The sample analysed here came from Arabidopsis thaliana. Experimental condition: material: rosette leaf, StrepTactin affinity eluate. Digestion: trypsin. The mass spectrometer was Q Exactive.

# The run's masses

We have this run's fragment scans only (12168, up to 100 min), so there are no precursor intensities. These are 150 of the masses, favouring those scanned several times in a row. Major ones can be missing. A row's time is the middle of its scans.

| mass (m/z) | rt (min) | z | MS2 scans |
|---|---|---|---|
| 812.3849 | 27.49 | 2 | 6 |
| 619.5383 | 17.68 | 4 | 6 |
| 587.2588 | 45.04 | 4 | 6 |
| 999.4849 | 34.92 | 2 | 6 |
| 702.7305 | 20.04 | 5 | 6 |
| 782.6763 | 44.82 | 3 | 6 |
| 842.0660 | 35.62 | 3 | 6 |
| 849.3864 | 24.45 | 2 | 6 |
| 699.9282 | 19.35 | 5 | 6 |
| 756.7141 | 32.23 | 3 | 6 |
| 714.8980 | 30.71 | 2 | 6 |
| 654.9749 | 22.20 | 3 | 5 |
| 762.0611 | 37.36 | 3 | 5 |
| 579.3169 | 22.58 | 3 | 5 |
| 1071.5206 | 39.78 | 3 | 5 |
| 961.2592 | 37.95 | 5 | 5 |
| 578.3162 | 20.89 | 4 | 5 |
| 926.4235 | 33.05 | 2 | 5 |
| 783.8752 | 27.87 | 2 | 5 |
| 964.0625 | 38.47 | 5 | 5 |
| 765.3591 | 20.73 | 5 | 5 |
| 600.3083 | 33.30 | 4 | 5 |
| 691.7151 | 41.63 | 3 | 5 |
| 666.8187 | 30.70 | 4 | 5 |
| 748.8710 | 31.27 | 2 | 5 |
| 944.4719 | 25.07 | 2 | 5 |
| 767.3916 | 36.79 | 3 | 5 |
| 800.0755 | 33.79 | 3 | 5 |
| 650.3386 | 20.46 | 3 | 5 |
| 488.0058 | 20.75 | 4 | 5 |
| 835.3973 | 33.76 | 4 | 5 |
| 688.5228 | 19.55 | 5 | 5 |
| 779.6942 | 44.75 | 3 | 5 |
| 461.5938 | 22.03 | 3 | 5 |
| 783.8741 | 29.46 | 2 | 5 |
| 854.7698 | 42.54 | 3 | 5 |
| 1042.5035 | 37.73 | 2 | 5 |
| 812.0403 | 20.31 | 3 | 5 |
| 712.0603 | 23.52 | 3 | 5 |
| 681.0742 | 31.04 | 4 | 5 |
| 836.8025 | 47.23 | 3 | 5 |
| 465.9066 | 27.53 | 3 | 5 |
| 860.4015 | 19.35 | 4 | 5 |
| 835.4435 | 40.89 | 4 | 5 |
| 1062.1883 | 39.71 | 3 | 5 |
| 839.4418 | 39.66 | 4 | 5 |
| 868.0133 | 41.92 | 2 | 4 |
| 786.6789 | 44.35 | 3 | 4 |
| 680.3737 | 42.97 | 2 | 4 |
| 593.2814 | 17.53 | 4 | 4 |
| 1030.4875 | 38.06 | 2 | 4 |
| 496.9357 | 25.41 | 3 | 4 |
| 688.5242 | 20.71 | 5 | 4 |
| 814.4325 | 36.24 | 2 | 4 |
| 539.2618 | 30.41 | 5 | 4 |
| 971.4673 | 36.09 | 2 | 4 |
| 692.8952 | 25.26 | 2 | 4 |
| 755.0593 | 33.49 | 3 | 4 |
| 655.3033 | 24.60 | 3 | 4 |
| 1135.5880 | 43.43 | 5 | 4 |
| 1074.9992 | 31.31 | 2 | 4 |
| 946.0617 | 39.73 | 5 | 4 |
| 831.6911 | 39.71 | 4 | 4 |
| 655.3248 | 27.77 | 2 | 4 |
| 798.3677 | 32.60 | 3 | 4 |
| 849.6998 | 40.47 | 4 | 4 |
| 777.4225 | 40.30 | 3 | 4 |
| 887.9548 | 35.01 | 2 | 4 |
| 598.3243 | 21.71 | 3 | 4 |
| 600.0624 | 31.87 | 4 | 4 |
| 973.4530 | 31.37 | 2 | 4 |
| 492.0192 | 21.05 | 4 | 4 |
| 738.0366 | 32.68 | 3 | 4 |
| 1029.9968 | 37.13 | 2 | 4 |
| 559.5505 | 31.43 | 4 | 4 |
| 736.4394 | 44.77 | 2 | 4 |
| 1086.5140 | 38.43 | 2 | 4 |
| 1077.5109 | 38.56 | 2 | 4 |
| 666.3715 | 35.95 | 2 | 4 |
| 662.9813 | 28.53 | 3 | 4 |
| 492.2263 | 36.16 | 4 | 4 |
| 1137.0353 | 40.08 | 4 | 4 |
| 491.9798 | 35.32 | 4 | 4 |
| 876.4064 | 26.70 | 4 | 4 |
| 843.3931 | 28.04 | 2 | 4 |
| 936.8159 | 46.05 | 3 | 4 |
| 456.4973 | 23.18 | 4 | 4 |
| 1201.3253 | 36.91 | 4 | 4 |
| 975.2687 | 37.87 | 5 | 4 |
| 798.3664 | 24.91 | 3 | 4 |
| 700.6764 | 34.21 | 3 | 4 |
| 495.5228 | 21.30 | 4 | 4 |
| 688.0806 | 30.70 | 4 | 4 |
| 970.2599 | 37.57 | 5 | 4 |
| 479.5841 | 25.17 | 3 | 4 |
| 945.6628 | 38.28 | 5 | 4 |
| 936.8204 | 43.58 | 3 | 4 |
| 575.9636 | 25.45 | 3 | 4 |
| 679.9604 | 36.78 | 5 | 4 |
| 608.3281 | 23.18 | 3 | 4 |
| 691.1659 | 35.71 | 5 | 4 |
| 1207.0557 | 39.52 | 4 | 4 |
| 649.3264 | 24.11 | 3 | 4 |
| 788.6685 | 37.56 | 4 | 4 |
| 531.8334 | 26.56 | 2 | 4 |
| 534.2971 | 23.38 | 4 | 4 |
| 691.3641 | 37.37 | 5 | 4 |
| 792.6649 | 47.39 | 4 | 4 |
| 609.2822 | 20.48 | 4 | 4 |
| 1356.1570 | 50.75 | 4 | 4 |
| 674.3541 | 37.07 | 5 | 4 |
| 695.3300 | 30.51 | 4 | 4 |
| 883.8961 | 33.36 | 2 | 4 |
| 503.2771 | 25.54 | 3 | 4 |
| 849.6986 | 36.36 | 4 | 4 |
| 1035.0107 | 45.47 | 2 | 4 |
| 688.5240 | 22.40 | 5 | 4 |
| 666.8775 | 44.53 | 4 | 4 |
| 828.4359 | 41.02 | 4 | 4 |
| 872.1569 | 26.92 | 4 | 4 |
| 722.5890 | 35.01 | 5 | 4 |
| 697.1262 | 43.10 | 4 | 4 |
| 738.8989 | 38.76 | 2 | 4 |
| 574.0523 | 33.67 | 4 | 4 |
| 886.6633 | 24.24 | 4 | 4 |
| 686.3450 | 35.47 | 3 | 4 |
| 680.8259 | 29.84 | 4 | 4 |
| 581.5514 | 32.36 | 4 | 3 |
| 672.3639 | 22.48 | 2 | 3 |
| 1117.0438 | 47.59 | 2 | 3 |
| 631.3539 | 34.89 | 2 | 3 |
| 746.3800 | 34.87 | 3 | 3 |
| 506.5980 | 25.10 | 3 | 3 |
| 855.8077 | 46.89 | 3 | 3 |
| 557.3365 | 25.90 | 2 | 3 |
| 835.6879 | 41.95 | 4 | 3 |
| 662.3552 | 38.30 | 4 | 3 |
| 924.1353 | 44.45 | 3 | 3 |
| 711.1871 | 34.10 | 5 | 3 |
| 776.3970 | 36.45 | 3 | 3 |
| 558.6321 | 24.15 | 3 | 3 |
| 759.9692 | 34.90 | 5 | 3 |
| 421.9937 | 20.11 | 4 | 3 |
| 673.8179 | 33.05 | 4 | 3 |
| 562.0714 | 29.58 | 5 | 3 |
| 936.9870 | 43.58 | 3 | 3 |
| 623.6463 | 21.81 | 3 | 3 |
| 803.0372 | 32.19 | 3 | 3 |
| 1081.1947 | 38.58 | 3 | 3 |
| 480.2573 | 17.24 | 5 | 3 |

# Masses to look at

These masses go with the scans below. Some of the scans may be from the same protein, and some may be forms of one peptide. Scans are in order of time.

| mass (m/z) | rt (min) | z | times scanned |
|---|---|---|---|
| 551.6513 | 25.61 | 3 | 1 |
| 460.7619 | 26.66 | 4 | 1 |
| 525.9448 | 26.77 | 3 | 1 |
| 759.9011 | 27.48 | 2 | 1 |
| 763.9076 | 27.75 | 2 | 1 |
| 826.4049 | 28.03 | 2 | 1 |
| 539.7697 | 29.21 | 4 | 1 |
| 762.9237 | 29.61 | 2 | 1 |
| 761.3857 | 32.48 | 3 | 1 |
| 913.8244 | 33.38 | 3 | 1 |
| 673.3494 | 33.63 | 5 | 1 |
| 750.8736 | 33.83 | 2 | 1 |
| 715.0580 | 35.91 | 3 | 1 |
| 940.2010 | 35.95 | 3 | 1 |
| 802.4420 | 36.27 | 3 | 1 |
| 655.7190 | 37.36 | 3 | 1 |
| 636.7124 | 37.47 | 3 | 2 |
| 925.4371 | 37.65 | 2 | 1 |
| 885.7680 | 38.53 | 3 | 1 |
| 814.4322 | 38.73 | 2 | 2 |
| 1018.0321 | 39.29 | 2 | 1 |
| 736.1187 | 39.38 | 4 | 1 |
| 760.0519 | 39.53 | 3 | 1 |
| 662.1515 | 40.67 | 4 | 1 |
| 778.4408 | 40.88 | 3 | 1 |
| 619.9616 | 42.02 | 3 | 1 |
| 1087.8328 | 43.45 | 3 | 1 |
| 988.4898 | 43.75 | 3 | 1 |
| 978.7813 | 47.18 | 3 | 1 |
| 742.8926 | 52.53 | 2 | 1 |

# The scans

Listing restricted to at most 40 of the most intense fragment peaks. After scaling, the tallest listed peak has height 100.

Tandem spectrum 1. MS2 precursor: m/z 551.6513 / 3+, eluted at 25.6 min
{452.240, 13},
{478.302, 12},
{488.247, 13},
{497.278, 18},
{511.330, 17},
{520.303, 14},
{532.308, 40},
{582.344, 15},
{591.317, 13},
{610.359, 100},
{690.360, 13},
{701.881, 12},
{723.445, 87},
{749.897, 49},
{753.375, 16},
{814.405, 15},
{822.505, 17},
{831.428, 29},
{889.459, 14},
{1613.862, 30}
Proposed peptide: KGVPDIIVNNAGTINK
Probability: 90%
Labelled peaks: y5 532.308; y8 +NNA 831.428; b5 497.278; b6 +I 610.359; b7 +I 723.445; b8 +V 822.505; y8-NH3 814.405

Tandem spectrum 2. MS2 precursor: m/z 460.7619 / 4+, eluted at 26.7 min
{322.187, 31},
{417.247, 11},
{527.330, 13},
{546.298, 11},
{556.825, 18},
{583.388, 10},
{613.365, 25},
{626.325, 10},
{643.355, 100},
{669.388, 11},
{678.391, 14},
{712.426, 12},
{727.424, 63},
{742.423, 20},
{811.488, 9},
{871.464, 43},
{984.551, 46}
Proposed peptide: TGDIVEIKLEVPENKR
Probability: 99%
Labelled peaks: y4 546.298; y5 +P 643.355; y6 +V 742.423; y7 +E 871.464; y8 +L 984.551; y9++ +K 556.825; y10++ +I 613.365; y12++ +VE 727.424; y5-NH3 626.325

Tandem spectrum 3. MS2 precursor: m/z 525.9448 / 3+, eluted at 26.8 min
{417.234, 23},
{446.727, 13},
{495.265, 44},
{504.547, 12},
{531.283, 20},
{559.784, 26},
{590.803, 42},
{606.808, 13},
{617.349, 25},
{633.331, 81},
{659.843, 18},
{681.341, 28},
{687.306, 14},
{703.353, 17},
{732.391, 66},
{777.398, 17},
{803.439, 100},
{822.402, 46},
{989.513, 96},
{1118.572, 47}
Proposed peptide: AVSSLEWAVSEGKGR
Probability: 99%
Labelled peaks: y6 633.331; y7 +V 732.391; y8 +A 803.439; y9 +W 989.513; y9++ 495.265; y10 +E 1118.572; y10++ 559.784; y12++ +SL 659.843; y13++ +S 703.353

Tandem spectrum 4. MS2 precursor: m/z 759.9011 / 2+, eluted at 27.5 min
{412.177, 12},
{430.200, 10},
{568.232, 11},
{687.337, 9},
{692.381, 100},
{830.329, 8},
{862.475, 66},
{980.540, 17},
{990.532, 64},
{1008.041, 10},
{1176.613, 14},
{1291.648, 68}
Proposed peptide: VQDSVQGIPSVYAR
Probability: 90%
Labelled peaks: y6 692.381; y8 +GI 862.475; y9 +Q 990.532; y12 +DSV 1291.648; b4 430.200; b4-H2O 412.177

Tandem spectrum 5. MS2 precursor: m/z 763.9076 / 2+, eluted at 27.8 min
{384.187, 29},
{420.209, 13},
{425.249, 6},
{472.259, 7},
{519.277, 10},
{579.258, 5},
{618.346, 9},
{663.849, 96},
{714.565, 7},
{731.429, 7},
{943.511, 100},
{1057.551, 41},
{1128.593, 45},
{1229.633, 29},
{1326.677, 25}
Proposed peptide: SLPTANPDLVVSDAK
Probability: 99%
Labelled peaks: y4 420.209; y5 +V 519.277; y6 +V 618.346; y7 +L 731.429; y9 +PD 943.511; y9++ 472.259; y10 +N 1057.551; y11 +A 1128.593; y12 +T 1229.633; y13 +P 1326.677; y13++ 663.849; internal PTAN 384.187

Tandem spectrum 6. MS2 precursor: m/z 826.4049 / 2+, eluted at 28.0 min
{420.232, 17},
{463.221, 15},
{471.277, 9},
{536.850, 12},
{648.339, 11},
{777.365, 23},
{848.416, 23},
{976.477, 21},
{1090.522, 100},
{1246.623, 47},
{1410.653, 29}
Proposed peptide: IEYGVNQAEEVC[+57.0215]IK
Probability: 99%
Labelled peaks: y3 +C[+57.0215]IK 420.232; y5 +EV 648.339; y7 +AE 848.416; y8 +Q 976.477; y9 +N 1090.522; y11 +GV 1246.623; b4 463.221

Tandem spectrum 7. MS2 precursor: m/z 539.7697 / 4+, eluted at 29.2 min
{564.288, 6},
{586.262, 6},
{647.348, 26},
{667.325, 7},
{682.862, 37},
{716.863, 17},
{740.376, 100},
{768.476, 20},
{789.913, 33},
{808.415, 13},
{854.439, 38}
Proposed peptide: TFAEEVN[+0.9840]AAFRDSAEKELK
Probability: 90%
Labelled peaks: y11++ 647.348; y12++ +A 682.862; y13++ +N[+0.9840] 740.376; y14++ +V 789.913; y15++ +E 854.439

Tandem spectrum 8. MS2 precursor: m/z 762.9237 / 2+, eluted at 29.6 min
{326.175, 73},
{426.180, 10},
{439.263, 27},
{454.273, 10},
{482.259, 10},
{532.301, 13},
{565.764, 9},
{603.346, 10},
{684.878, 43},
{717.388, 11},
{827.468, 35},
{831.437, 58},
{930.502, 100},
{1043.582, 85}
Against scan 1, this peptide measures about 128.10 Da lighter. Recurring here: that scan's y5 and y8. Shifted by that mass: scan 1's b6 to 482.259 (b5 here).
Proposed peptide: GVPDIIVNNAGTINK
Probability: 99%
Labelled peaks: y5 532.301; y6 +A 603.346; y7 +N 717.388; y8 +N 831.437; y9 +V 930.502; y10 +I 1043.582; y13++ +PDI 684.878; b5 482.259

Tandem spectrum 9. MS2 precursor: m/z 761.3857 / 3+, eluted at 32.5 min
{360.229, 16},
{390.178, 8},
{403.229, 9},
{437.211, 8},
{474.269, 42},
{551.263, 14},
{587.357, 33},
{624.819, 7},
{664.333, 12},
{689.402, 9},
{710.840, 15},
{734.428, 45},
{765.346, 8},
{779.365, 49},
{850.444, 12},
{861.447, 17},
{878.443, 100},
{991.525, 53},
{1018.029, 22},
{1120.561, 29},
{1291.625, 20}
Proposed peptide: LM[+15.9949]RYQ[+0.9840]HSMVKLVDFSPGEK
Probability: 30%
Other contenders: LMRYQHSM[+15.9949]VKLVDFSPGEK via the M+1 peak [20%]; LM[+15.9949]RYQHSMVKLVDFSPGEK via the M+1 peak [10%]; another sequence or form [40%]
Labelled peaks (best match): y6 664.333; y7 +D 779.365; y7++ 390.178; y8 +V 878.443; y9 +L 991.525; b10 1291.625

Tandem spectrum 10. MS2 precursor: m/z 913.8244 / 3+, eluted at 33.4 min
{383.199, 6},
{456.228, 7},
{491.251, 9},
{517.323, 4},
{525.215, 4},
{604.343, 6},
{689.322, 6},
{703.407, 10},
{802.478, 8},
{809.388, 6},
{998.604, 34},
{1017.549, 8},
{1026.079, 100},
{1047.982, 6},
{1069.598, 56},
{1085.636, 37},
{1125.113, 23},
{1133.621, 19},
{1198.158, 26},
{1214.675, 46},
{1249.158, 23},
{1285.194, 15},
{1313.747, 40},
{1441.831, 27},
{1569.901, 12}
Proposed peptide: ATATEQSPGEVVQKVESPVVVITGASR
Probability: 99%
Labelled peaks: y5 491.251; y6 +I 604.343; y7 +V 703.407; y8 +V 802.478; y10 +PV 998.604; y11 +S 1085.636; y12 +E 1214.675; y13 +V 1313.747; y14 +K 1441.831; y15 +Q 1569.901; y20++ 1026.079; y21++ +S 1069.598; y22++ +Q 1133.621; y23++ +E 1198.158; b7 689.322; b22++ 1125.113; y20-NH3++ 1017.549

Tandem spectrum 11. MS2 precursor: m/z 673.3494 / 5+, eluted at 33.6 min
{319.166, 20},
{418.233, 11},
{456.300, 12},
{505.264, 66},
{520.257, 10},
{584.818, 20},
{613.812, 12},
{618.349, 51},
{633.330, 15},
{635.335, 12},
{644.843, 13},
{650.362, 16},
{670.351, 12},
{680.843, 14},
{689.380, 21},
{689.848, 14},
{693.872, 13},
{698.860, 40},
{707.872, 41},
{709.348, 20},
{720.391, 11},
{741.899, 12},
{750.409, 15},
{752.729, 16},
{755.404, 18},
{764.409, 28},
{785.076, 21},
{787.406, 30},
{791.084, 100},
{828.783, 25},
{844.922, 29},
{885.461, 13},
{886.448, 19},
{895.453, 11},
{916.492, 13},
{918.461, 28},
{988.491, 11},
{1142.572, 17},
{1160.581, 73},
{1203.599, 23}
Proposed peptide: QASHLLKYDSTLGIFDADVKPSGETAISVDGK
Probability: 90%
Labelled peaks: y3 +DGK 319.166; y4 +V 418.233; y5 +S 505.264; y6 +I 618.349; y7 +A 689.380; y12 1160.581; y13++ +K 644.843; y16++ +ADV 787.406; y17++ +D 844.922; y18++ +F 918.461; b6 650.362; b13++ 707.872; b14++ +I 764.409; b16++ +FD 895.453; b18++ +AD 988.491; y12-H2O 1142.572; b5-NH3 520.257; b6-NH3 633.330; b11-H2O++ 613.812; b12-H2O++ 670.351; b13-H2O++ 698.860; b14-H2O++ 755.404; b16-H2O++ 886.448

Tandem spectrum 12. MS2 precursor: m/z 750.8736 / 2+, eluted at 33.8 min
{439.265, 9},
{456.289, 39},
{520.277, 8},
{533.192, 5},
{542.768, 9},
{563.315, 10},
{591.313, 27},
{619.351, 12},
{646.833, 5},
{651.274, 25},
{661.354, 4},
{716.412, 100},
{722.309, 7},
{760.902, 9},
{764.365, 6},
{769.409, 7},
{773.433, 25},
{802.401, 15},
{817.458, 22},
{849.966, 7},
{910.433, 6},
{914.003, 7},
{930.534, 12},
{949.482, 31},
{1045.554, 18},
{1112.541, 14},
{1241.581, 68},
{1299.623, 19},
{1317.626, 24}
Proposed peptide: KDYIAPNFYEIQ
Probability: 99%
Labelled peaks: y7 910.433; b4 520.277; b5 +A 591.313; b7 +PN 802.401; b8 +F 949.482; b9 +Y 1112.541; b10 +E 1241.581; a5 563.315; internal PNFYE 651.274; internal PNFYEI 764.365

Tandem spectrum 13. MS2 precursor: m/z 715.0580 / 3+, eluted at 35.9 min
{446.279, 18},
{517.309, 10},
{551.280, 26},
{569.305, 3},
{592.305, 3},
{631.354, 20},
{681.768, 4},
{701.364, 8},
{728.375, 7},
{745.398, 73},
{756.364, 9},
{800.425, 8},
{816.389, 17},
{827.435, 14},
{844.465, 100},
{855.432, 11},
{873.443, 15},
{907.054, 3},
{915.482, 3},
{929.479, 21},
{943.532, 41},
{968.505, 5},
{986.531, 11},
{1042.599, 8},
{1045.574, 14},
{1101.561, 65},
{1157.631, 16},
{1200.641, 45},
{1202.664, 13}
Proposed peptide: TALDKWGTIDVVVNNAGITR
Probability: 99%
Labelled peaks: y4 446.279; y5 +A 517.309; y6 +N 631.354; y7 +N 745.398; y8 +V 844.465; y9 +V 943.532; y10 +V 1042.599; y11 +D 1157.631; b8 873.443; b9 +I 986.531; b10 +D 1101.561; b10++ 551.280; b11 +V 1200.641; y7-NH3 728.375; y8-NH3 827.435; b8-H2O 855.432; b9-H2O 968.505; b11-NH3++ 592.305

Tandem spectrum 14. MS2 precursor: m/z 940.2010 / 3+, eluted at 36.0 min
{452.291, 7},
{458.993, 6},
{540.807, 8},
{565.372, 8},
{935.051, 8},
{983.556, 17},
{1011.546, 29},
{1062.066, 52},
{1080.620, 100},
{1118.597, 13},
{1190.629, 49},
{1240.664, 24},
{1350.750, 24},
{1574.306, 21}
Proposed peptide: LIIVGSITGNTNTLAGNVPPKANLGDLR
Probability: 90%
Labelled peaks: y9 983.556; y10 +P 1080.620; y10++ 540.807; y13 +GNV 1350.750; y20++ 1011.546; y21++ +T 1062.066; y22++ +I 1118.597; y24++ +GS 1190.629; b6-H2O 565.372

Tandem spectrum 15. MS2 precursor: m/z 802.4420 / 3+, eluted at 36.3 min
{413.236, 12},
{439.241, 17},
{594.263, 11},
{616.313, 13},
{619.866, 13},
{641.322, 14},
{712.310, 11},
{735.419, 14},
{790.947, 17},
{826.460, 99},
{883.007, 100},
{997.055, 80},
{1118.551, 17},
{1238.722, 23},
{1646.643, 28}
Proposed peptide: DSPLDIIAINDTGGVKQASHLLK
Probability: 60%
Other contenders: another sequence or form [40%]
Labelled peaks: y12 1238.722; y12++ 619.866; y15++ +IND 790.947; y16++ +A 826.460; y17++ +I 883.007; y19++ +DI 997.055; b6 641.322

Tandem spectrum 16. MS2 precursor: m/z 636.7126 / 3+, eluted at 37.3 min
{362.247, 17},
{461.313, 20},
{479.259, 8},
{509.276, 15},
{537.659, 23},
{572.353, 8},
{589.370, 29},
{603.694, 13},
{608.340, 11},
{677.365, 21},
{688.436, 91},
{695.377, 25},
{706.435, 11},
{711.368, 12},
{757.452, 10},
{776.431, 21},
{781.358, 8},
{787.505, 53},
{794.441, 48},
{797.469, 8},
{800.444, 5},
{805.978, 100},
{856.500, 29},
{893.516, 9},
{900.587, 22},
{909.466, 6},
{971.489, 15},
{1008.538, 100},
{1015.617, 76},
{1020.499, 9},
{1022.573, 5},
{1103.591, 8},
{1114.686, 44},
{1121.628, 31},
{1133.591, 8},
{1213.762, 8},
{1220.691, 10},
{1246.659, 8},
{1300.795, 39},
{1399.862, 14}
Proposed peptide: VPTPNVSVVDLVVQVSKK
Probability: 90%
Other contenders: PVTPNVSVVDLVVQVSKK [10%]
The order of two neighbouring residues is in doubt.
Labelled peaks (best match): y3 +SKK 362.247; y4 +V 461.313; y5 +Q 589.370; y6 +V 688.436; y7 +V 787.505; y8 +L 900.587; y9 +D 1015.617; y10 +V 1114.686; y11 +V 1213.762; y12 +S 1300.795; y13 +V 1399.862; y14++ +N 757.452; y15++ +P 805.978; y15+++ 537.659; y16++ +T 856.500; b5 509.276; b6 +V 608.340; b7 +S 695.377; b8 +V 794.441; b9 +V 893.516; b10 +D 1008.538; b11 +L 1121.628; b12 +V 1220.691; y15-NH3++ 797.469; b7-H2O 677.365; b8-H2O 776.431

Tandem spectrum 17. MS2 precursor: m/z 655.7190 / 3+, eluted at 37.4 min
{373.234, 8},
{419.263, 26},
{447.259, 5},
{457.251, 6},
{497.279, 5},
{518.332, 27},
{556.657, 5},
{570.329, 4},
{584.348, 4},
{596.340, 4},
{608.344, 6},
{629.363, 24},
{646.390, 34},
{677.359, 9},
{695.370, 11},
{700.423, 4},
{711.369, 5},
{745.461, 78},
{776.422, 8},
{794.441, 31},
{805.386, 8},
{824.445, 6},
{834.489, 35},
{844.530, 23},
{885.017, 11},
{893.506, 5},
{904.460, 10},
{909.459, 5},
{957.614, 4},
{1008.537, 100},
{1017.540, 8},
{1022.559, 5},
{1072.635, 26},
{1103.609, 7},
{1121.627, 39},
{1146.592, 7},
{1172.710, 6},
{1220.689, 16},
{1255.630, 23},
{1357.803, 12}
Against scan 16, this peptide measures about 57.02 Da heavier. Shared peaks include scan 16's b6, b7, b8, b9, b10, b11 and b12. Shifted by that mass: that scan's y3 to 419.263, y4 to 518.332, y5 to 646.390, y6 to 745.461, y7 to 844.530.
Proposed peptide: VPTPNVSVVDLVVQVSK[+57.0215]K
Probability: 65%
Other contenders: VPTPNVSVVDLVVQVSKK[+57.0215] [5%]; another sequence or form [30%]
The site of the modification is ambiguous.
Labelled peaks (best match): y3 +SK[+57.0215]K 419.263; y4 +V 518.332; y5 +Q 646.390; y6 +V 745.461; y6++ 373.234; y7 +V 844.530; y8 +L 957.614; y9 +D 1072.635; y12 +SVV 1357.803; y15++ +PNV 834.489; y16++ +T 885.017; b6 608.344; b7 +S 695.370; b8 +V 794.441; b9 +V 893.506; b10 +D 1008.537; b11 +L 1121.627; b12 +V 1220.689; y5-NH3 629.363; b7-H2O 677.359; b8-H2O 776.422; b11-H2O 1103.609; internal PNVSVV 596.340

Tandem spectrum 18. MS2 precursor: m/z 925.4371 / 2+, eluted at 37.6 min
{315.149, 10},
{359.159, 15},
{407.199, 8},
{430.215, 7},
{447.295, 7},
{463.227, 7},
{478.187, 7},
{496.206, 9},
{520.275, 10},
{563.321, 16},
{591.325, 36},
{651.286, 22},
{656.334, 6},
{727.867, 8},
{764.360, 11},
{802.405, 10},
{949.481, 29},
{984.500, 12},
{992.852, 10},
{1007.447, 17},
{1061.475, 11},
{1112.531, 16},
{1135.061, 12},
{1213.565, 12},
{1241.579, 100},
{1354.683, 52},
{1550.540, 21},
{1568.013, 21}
Compared with scan 12, the neutral mass is about 349.13 Da heavier. The peaks in common include that scan's b4, b5, b7, b8, b9 and b10.
Proposed peptide: KDYIAPNFYEIQDAY
Probability: 99%
Labelled peaks: y4 496.206; b3 +KDY 407.199; b4 +I 520.275; b5 +A 591.325; b7 +PN 802.405; b8 +F 949.481; b9 +Y 1112.531; b10 +E 1241.579; b11 +I 1354.683; y4-H2O 478.187; a5 563.321; internal PNFYEI 764.360

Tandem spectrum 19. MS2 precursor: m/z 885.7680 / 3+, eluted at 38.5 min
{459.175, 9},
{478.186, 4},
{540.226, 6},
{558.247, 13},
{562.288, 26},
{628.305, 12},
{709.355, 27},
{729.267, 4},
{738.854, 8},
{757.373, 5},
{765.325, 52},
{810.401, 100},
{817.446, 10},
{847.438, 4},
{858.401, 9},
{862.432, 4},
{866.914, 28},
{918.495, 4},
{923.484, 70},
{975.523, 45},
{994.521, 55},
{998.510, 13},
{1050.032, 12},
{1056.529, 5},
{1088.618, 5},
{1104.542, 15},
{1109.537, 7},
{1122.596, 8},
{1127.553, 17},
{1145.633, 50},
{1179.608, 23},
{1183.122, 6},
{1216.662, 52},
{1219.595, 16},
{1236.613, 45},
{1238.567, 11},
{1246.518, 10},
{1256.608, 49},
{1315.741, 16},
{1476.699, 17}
Proposed peptide: EAEEVAKQIEEYGGQAITFGGDVSK
Probability: 99%
Labelled peaks: y6 562.288; y7 +F 709.355; y8 +T 810.401; y9 +I 923.484; y10 +A 994.521; y11 +Q 1122.596; y12 +G 1179.608; y13 +G 1236.613; b4 459.175; b5 +V 558.247; b7 +AK 757.373; b9 +QI 998.510; b10 +E 1127.553; b11 +E 1256.608; b13 +YG 1476.699; b13++ 738.854; b16++ +GQA 866.914; b21++ 1104.542; y13-NH3 1219.595; b5-H2O 540.226; b10-H2O 1109.537; b11-H2O 1238.567; b16-NH3++ 858.401

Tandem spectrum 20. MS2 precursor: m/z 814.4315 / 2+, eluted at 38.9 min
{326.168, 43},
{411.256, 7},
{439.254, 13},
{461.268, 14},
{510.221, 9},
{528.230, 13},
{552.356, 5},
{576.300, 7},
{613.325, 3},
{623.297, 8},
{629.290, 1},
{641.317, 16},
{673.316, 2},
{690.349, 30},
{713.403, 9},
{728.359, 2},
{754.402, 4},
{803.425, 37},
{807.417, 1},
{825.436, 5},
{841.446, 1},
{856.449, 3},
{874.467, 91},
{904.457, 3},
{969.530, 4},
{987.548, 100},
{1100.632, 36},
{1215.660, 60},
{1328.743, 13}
Proposed peptide: DSPLDIIAINDTGGVK
Probability: 99%
Labelled peaks: y5 461.268; y6 +D 576.300; y7 +N 690.349; y8 +I 803.425; y9 +A 874.467; y10 +I 987.548; y11 +I 1100.632; y12 +D 1215.660; y13 +L 1328.743; y14++ +P 713.403; b5 528.230; b6 +I 641.317; b7 +I 754.402; b8 +A 825.436; y7-NH3 673.316; y9-H2O 856.449; y10-H2O 969.530; b5-H2O 510.221; internal PLDI 439.254

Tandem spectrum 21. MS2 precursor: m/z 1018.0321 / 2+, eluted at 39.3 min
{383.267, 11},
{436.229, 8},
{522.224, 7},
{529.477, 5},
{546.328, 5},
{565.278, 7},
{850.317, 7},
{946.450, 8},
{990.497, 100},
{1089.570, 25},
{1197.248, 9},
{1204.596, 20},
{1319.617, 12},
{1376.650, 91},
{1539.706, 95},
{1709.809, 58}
Proposed peptide: IVIGLYGDDVPQTVENFR
Probability: 99%
Labelled peaks: y3 +NFR 436.229; y4 +E 565.278; y8 990.497; y9 +V 1089.570; y10 +D 1204.596; y11 +D 1319.617; y12 +G 1376.650; y13 +Y 1539.706; y15 +GL 1709.809; b4 383.267

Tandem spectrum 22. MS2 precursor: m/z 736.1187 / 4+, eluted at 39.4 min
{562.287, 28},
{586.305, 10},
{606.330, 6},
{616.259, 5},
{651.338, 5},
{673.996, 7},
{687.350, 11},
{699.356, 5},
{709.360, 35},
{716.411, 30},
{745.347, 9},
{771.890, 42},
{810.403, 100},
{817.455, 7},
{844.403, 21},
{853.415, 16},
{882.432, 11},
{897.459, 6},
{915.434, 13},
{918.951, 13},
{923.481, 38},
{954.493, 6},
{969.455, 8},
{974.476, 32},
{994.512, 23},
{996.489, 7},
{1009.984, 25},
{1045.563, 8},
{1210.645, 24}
Against scan 19, this peptide measures about 286.16 Da heavier. The peaks in common include scan 19's y6, y7, y8, y9 and y10. Shifted by that mass, divided by the ion's charge: scan 19's b4 to 745.347 (b7 here), b5 to 844.403 (b8 here), b16++ to 1009.984 (b19++ here).
Proposed peptide: SAKEAEEVAKQIEEYGGQAITFGGDVSK
Probability: 90%
Labelled peaks: y6 562.287; y7 +F 709.360; y8 +T 810.403; y9 +I 923.481; y10 +A 994.512; b7 745.347; b8 +V 844.403; b9 +A 915.434; b11++ +KQ 586.305; b14++ +IEE 771.890; b15++ +Y 853.415; b18++ +GGQ 974.476; b19++ +A 1009.984

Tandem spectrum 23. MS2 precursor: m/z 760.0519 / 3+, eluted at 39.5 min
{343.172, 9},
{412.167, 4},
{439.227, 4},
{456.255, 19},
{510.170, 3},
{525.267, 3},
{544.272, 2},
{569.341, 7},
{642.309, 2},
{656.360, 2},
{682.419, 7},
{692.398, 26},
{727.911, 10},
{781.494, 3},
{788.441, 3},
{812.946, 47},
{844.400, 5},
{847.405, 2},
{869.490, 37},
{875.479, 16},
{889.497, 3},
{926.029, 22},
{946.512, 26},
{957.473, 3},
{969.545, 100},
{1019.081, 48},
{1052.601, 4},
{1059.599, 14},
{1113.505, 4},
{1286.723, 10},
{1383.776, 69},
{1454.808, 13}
Proposed peptide: SQC[+57.0215]AYDVAPGGLLASVYHLTR
Probability: 90%
Labelled peaks: y6 788.441; y7 +S 875.479; y8 +A 946.512; y9 +L 1059.599; y12 +GGL 1286.723; y13 +P 1383.776; y13++ 692.398; y14 +A 1454.808; y14++ 727.911; internal C[+57.0215]AYD 510.170

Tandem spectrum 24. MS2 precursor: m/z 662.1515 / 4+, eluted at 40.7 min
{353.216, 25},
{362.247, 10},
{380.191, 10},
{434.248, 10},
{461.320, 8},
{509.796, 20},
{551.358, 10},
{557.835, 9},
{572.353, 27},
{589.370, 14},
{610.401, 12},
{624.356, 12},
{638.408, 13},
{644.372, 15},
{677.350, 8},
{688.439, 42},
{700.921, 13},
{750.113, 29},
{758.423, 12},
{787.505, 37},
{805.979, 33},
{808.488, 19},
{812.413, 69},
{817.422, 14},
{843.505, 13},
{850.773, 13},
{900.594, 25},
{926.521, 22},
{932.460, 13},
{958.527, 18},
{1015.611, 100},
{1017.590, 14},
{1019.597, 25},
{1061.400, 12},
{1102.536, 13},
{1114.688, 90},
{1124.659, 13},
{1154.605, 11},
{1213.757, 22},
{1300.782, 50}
Relative to scan 16, the neutral mass is about 737.46 Da heavier. Shared peaks include that scan's y6, y7, y8, y9, y10, y11, y12 and y15++.
Proposed peptide: LNGIALRVPTPNVSVVDLVVQVSKK
Probability: 90%
Labelled peaks: y3 +SKK 362.247; y5 +QV 589.370; y6 +V 688.439; y7 +V 787.505; y8 +L 900.594; y9 +D 1015.611; y10 +V 1114.688; y10++ 557.835; y11 +V 1213.757; y12 +S 1300.782; y15++ +PNV 805.979; y21++ 1124.659; y21+++ 750.113; b10-NH3++ 509.796

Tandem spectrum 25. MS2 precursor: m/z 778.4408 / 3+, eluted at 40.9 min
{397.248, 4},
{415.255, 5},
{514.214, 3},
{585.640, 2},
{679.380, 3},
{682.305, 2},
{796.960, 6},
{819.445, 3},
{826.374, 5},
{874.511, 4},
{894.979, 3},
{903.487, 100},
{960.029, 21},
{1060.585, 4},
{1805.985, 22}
Proposed peptide: ITTVIPATDESVSKLVQQLYK
Probability: 60%
Other contenders: another sequence or form [40%]
Labelled peaks: y5 679.380; y14++ 819.445; y16 +PA 1805.985; y16++ 903.487; y17++ +I 960.029; b4 415.255; y7-NH3 874.511; y16-NH3++ 894.979; b4-H2O 397.248; internal PATDE 514.214

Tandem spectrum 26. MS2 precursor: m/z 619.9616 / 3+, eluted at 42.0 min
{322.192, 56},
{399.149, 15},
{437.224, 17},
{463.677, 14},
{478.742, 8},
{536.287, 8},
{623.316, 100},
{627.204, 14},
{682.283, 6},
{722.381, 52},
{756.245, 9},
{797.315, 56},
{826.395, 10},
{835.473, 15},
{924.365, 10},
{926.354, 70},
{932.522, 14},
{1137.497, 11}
Proposed peptide: GILDVC[+57.0215]DEPLVSVDFR and an aluminium ion in place of three protons (+23.958 Da), position not fixed by the fragments
Probability: 90%
Labelled peaks: y2 +FR 322.192; y4 +VD 536.287; y5 +S 623.316; y6 +V 722.381; y7 +L 835.473; y8 +P 932.522; b6 682.283; b7 +D 797.315; b8 +E 926.354

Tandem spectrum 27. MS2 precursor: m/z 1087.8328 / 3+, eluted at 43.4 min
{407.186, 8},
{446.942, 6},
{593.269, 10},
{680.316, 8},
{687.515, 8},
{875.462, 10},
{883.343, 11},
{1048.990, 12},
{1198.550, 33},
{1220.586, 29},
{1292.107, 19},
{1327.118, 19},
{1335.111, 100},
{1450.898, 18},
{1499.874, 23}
Proposed peptide: SGVYWSWNNASASFENQLSEEASDVEKAR
Probability: 90%
Labelled peaks: y8 875.462; y11 +SEE 1220.586; y19++ 1048.990; y22++ +NNA 1198.550; y24++ +SW 1335.111; b4 407.186; b5 +W 593.269; b6 +S 680.316

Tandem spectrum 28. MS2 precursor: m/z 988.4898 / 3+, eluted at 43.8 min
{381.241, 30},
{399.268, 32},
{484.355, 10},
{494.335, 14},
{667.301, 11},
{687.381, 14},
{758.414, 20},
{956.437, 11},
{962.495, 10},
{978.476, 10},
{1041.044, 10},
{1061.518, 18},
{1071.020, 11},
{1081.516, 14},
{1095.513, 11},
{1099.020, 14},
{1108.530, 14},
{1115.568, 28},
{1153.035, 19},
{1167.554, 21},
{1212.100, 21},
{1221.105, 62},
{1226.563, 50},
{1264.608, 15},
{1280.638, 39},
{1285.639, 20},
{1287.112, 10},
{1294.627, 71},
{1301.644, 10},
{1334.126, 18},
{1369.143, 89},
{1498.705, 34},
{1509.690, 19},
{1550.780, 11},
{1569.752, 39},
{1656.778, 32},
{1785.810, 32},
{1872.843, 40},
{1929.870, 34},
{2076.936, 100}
Proposed peptide: ILATLGFTDEKSKELESFASESGFLDE
Probability: 60%
Other contenders: another sequence or form [40%]
Labelled peaks: y6 667.301; y22++ 1226.563; y25++ +ATL 1369.143; b19++ 1041.044; b23++ 1221.105; b24++ +F 1294.627; b5-H2O 494.335; b14-H2O++ 758.414; b23-H2O++ 1212.100; b24-H2O++ 1285.639

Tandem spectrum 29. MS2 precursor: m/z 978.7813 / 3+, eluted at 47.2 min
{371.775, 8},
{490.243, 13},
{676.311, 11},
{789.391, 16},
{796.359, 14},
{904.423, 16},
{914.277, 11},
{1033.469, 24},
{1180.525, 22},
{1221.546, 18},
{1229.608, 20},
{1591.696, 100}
Proposed peptide: NDPWKEPFESLPENAFEDIADWER
Probability: 90%
Labelled peaks: y3 +WER 490.243; y5 +AD 676.311; y6 +I 789.391; y7 +D 904.423; y8 +E 1033.469; y9 +F 1180.525; y13 1591.696; y13++ 796.359

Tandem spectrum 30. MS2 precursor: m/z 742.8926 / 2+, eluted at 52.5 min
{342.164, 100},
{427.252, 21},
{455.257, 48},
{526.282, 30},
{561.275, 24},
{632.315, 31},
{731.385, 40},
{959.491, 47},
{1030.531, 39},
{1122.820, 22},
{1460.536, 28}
Proposed peptide: [+27.9949]-VVDLADIVANNWK
Probability: 90%
Labelled peaks: y4 561.275; y5 +A 632.315; y6 +V 731.385; y8 +DI 959.491; y9 +A 1030.531; b3 +[+27.9949]-VVD 342.164; b4 +L 455.257; b5 +A 526.282; a4 427.252

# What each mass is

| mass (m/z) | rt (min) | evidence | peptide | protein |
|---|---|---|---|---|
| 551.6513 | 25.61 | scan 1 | KGVPDIIVNNAGTINK | At1g10310 |
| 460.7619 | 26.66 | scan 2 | TGDIVEIKLEVPENKR | At4g17560 (or a close relative) |
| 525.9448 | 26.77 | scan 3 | AVSSLEWAVSEGKGR | LSF2 |
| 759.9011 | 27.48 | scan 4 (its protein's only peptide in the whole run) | VQDSVQGIPSVYAR | PAP9 (rests on one peptide) |
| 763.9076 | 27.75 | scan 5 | SLPTANPDLVVSDAK | CLPT2 |
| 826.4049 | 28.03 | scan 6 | IEYGVNQAEEVC[+57.0215]IK | ndhJ |
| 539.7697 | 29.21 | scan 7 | TFAEEVN[+0.9840]AAFRDSAEKELK | GAPA1 |
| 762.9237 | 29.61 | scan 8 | GVPDIIVNNAGTINK | At1g10310 |
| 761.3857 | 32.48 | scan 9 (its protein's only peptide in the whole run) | LM[+15.9949]RYQ[+0.9840]HSMVKLVDFSPGEK (only a guess) | TIF3B1, if the peptide is right (rests on one peptide) |
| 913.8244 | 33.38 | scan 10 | ATATEQSPGEVVQKVESPVVVITGASR | At1g24360 |
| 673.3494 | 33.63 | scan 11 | QASHLLKYDSTLGIFDADVKPSGETAISVDGK | GAPA1 |
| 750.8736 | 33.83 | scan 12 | KDYIAPNFYEIQ | ndhJ |
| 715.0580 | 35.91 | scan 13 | TALDKWGTIDVVVNNAGITR | At1g24360 |
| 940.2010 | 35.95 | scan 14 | LIIVGSITGNTNTLAGNVPPKANLGDLR | PORB (or a close relative) |
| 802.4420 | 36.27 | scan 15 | DSPLDIIAINDTGGVKQASHLLK (uncertain) | GAPA1, if the peptide is right |
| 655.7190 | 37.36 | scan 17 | VPTPNVSVVDLVVQVSK[+57.0215]K (uncertain) | GAPA1 (or a close relative), if the peptide is right |
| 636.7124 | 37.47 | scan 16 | VPTPNVSVVDLVVQVSKK | GAPA1 (or a close relative) |
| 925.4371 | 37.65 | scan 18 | KDYIAPNFYEIQDAY | ndhJ |
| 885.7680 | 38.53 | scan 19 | EAEEVAKQIEEYGGQAITFGGDVSK | At1g24360 |
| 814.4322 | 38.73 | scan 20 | DSPLDIIAINDTGGVK | GAPA1 |
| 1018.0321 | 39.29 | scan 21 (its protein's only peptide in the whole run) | IVIGLYGDDVPQTVENFR | PNSL5 (rests on one peptide) |
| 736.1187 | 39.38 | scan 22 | SAKEAEEVAKQIEEYGGQAITFGGDVSK | At1g24360 |
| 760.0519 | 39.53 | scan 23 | SQC[+57.0215]AYDVAPGGLLASVYHLTR | ndhJ |
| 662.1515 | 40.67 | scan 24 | LNGIALRVPTPNVSVVDLVVQVSKK | GAPA1 (or a close relative) |
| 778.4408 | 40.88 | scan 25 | ITTVIPATDESVSKLVQQLYK (uncertain) | AHASS1, if the peptide is right |
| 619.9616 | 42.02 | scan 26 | GILDVC[+57.0215]DEPLVSVDFR + an aluminium ion in place of three protons (+23.958 Da) (site open) | GAPA1 (or a close relative) |
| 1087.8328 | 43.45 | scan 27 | SGVYWSWNNASASFENQLSEEASDVEKAR | PORB |
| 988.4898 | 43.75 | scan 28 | ILATLGFTDEKSKELESFASESGFLDE (uncertain) | CLPT2, if the peptide is right |
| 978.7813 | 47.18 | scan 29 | NDPWKEPFESLPENAFEDIADWER | LSF2 |
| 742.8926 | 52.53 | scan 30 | [+27.9949]-VVDLADIVANNWK | GAPA1 (or a close relative) |

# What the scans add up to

- Scans 1 and 8: 2 peptides of NADPH-dependent pterin aldehyde reductase (At1g10310, Q9SY73). These scans cover residues 91-106 of its 242 residues.
- Scans 3 and 29: 2 peptides of Phosphoglucan phosphatase LSF2, chloroplastic (LSF2, Q9SRK5). These scans cover residues 174-188 and 246-269 of its 282 residues.
- Scans 6, 12, 18 and 23: 4 peptides of NAD(P)H-quinone oxidoreductase subunit J, chloroplastic (ndhJ, P56754). These scans cover residues 53-87 and 144-158 of its 158 residues.
- Scans 7, 11, 16, 20, 24, 26 and 30: 7 peptides of Glyceraldehyde-3-phosphate dehydrogenase GAPA1, chloroplastic (GAPA1, P25856). These scans cover residues 85-132, 288-347 and 384-396 of its 396 residues. 4 of the peptides could also come from a close relative. Scans 15 and 17 may belong here too.
- Scans 10, 13, 19 and 22: 4 peptides of 3-oxoacyl-[acyl-carrier-protein] reductase, chloroplastic (At1g24360, P33207). These scans cover residues 60-86, 110-137 and 147-166 of its 319 residues.
- Scans 14 and 27: 2 peptides of Protochlorophyllide reductase B, chloroplastic (PORB, P21218). These scans cover residues 223-250 and 360-388 of its 401 residues. 1 of the peptides could also come from a close relative.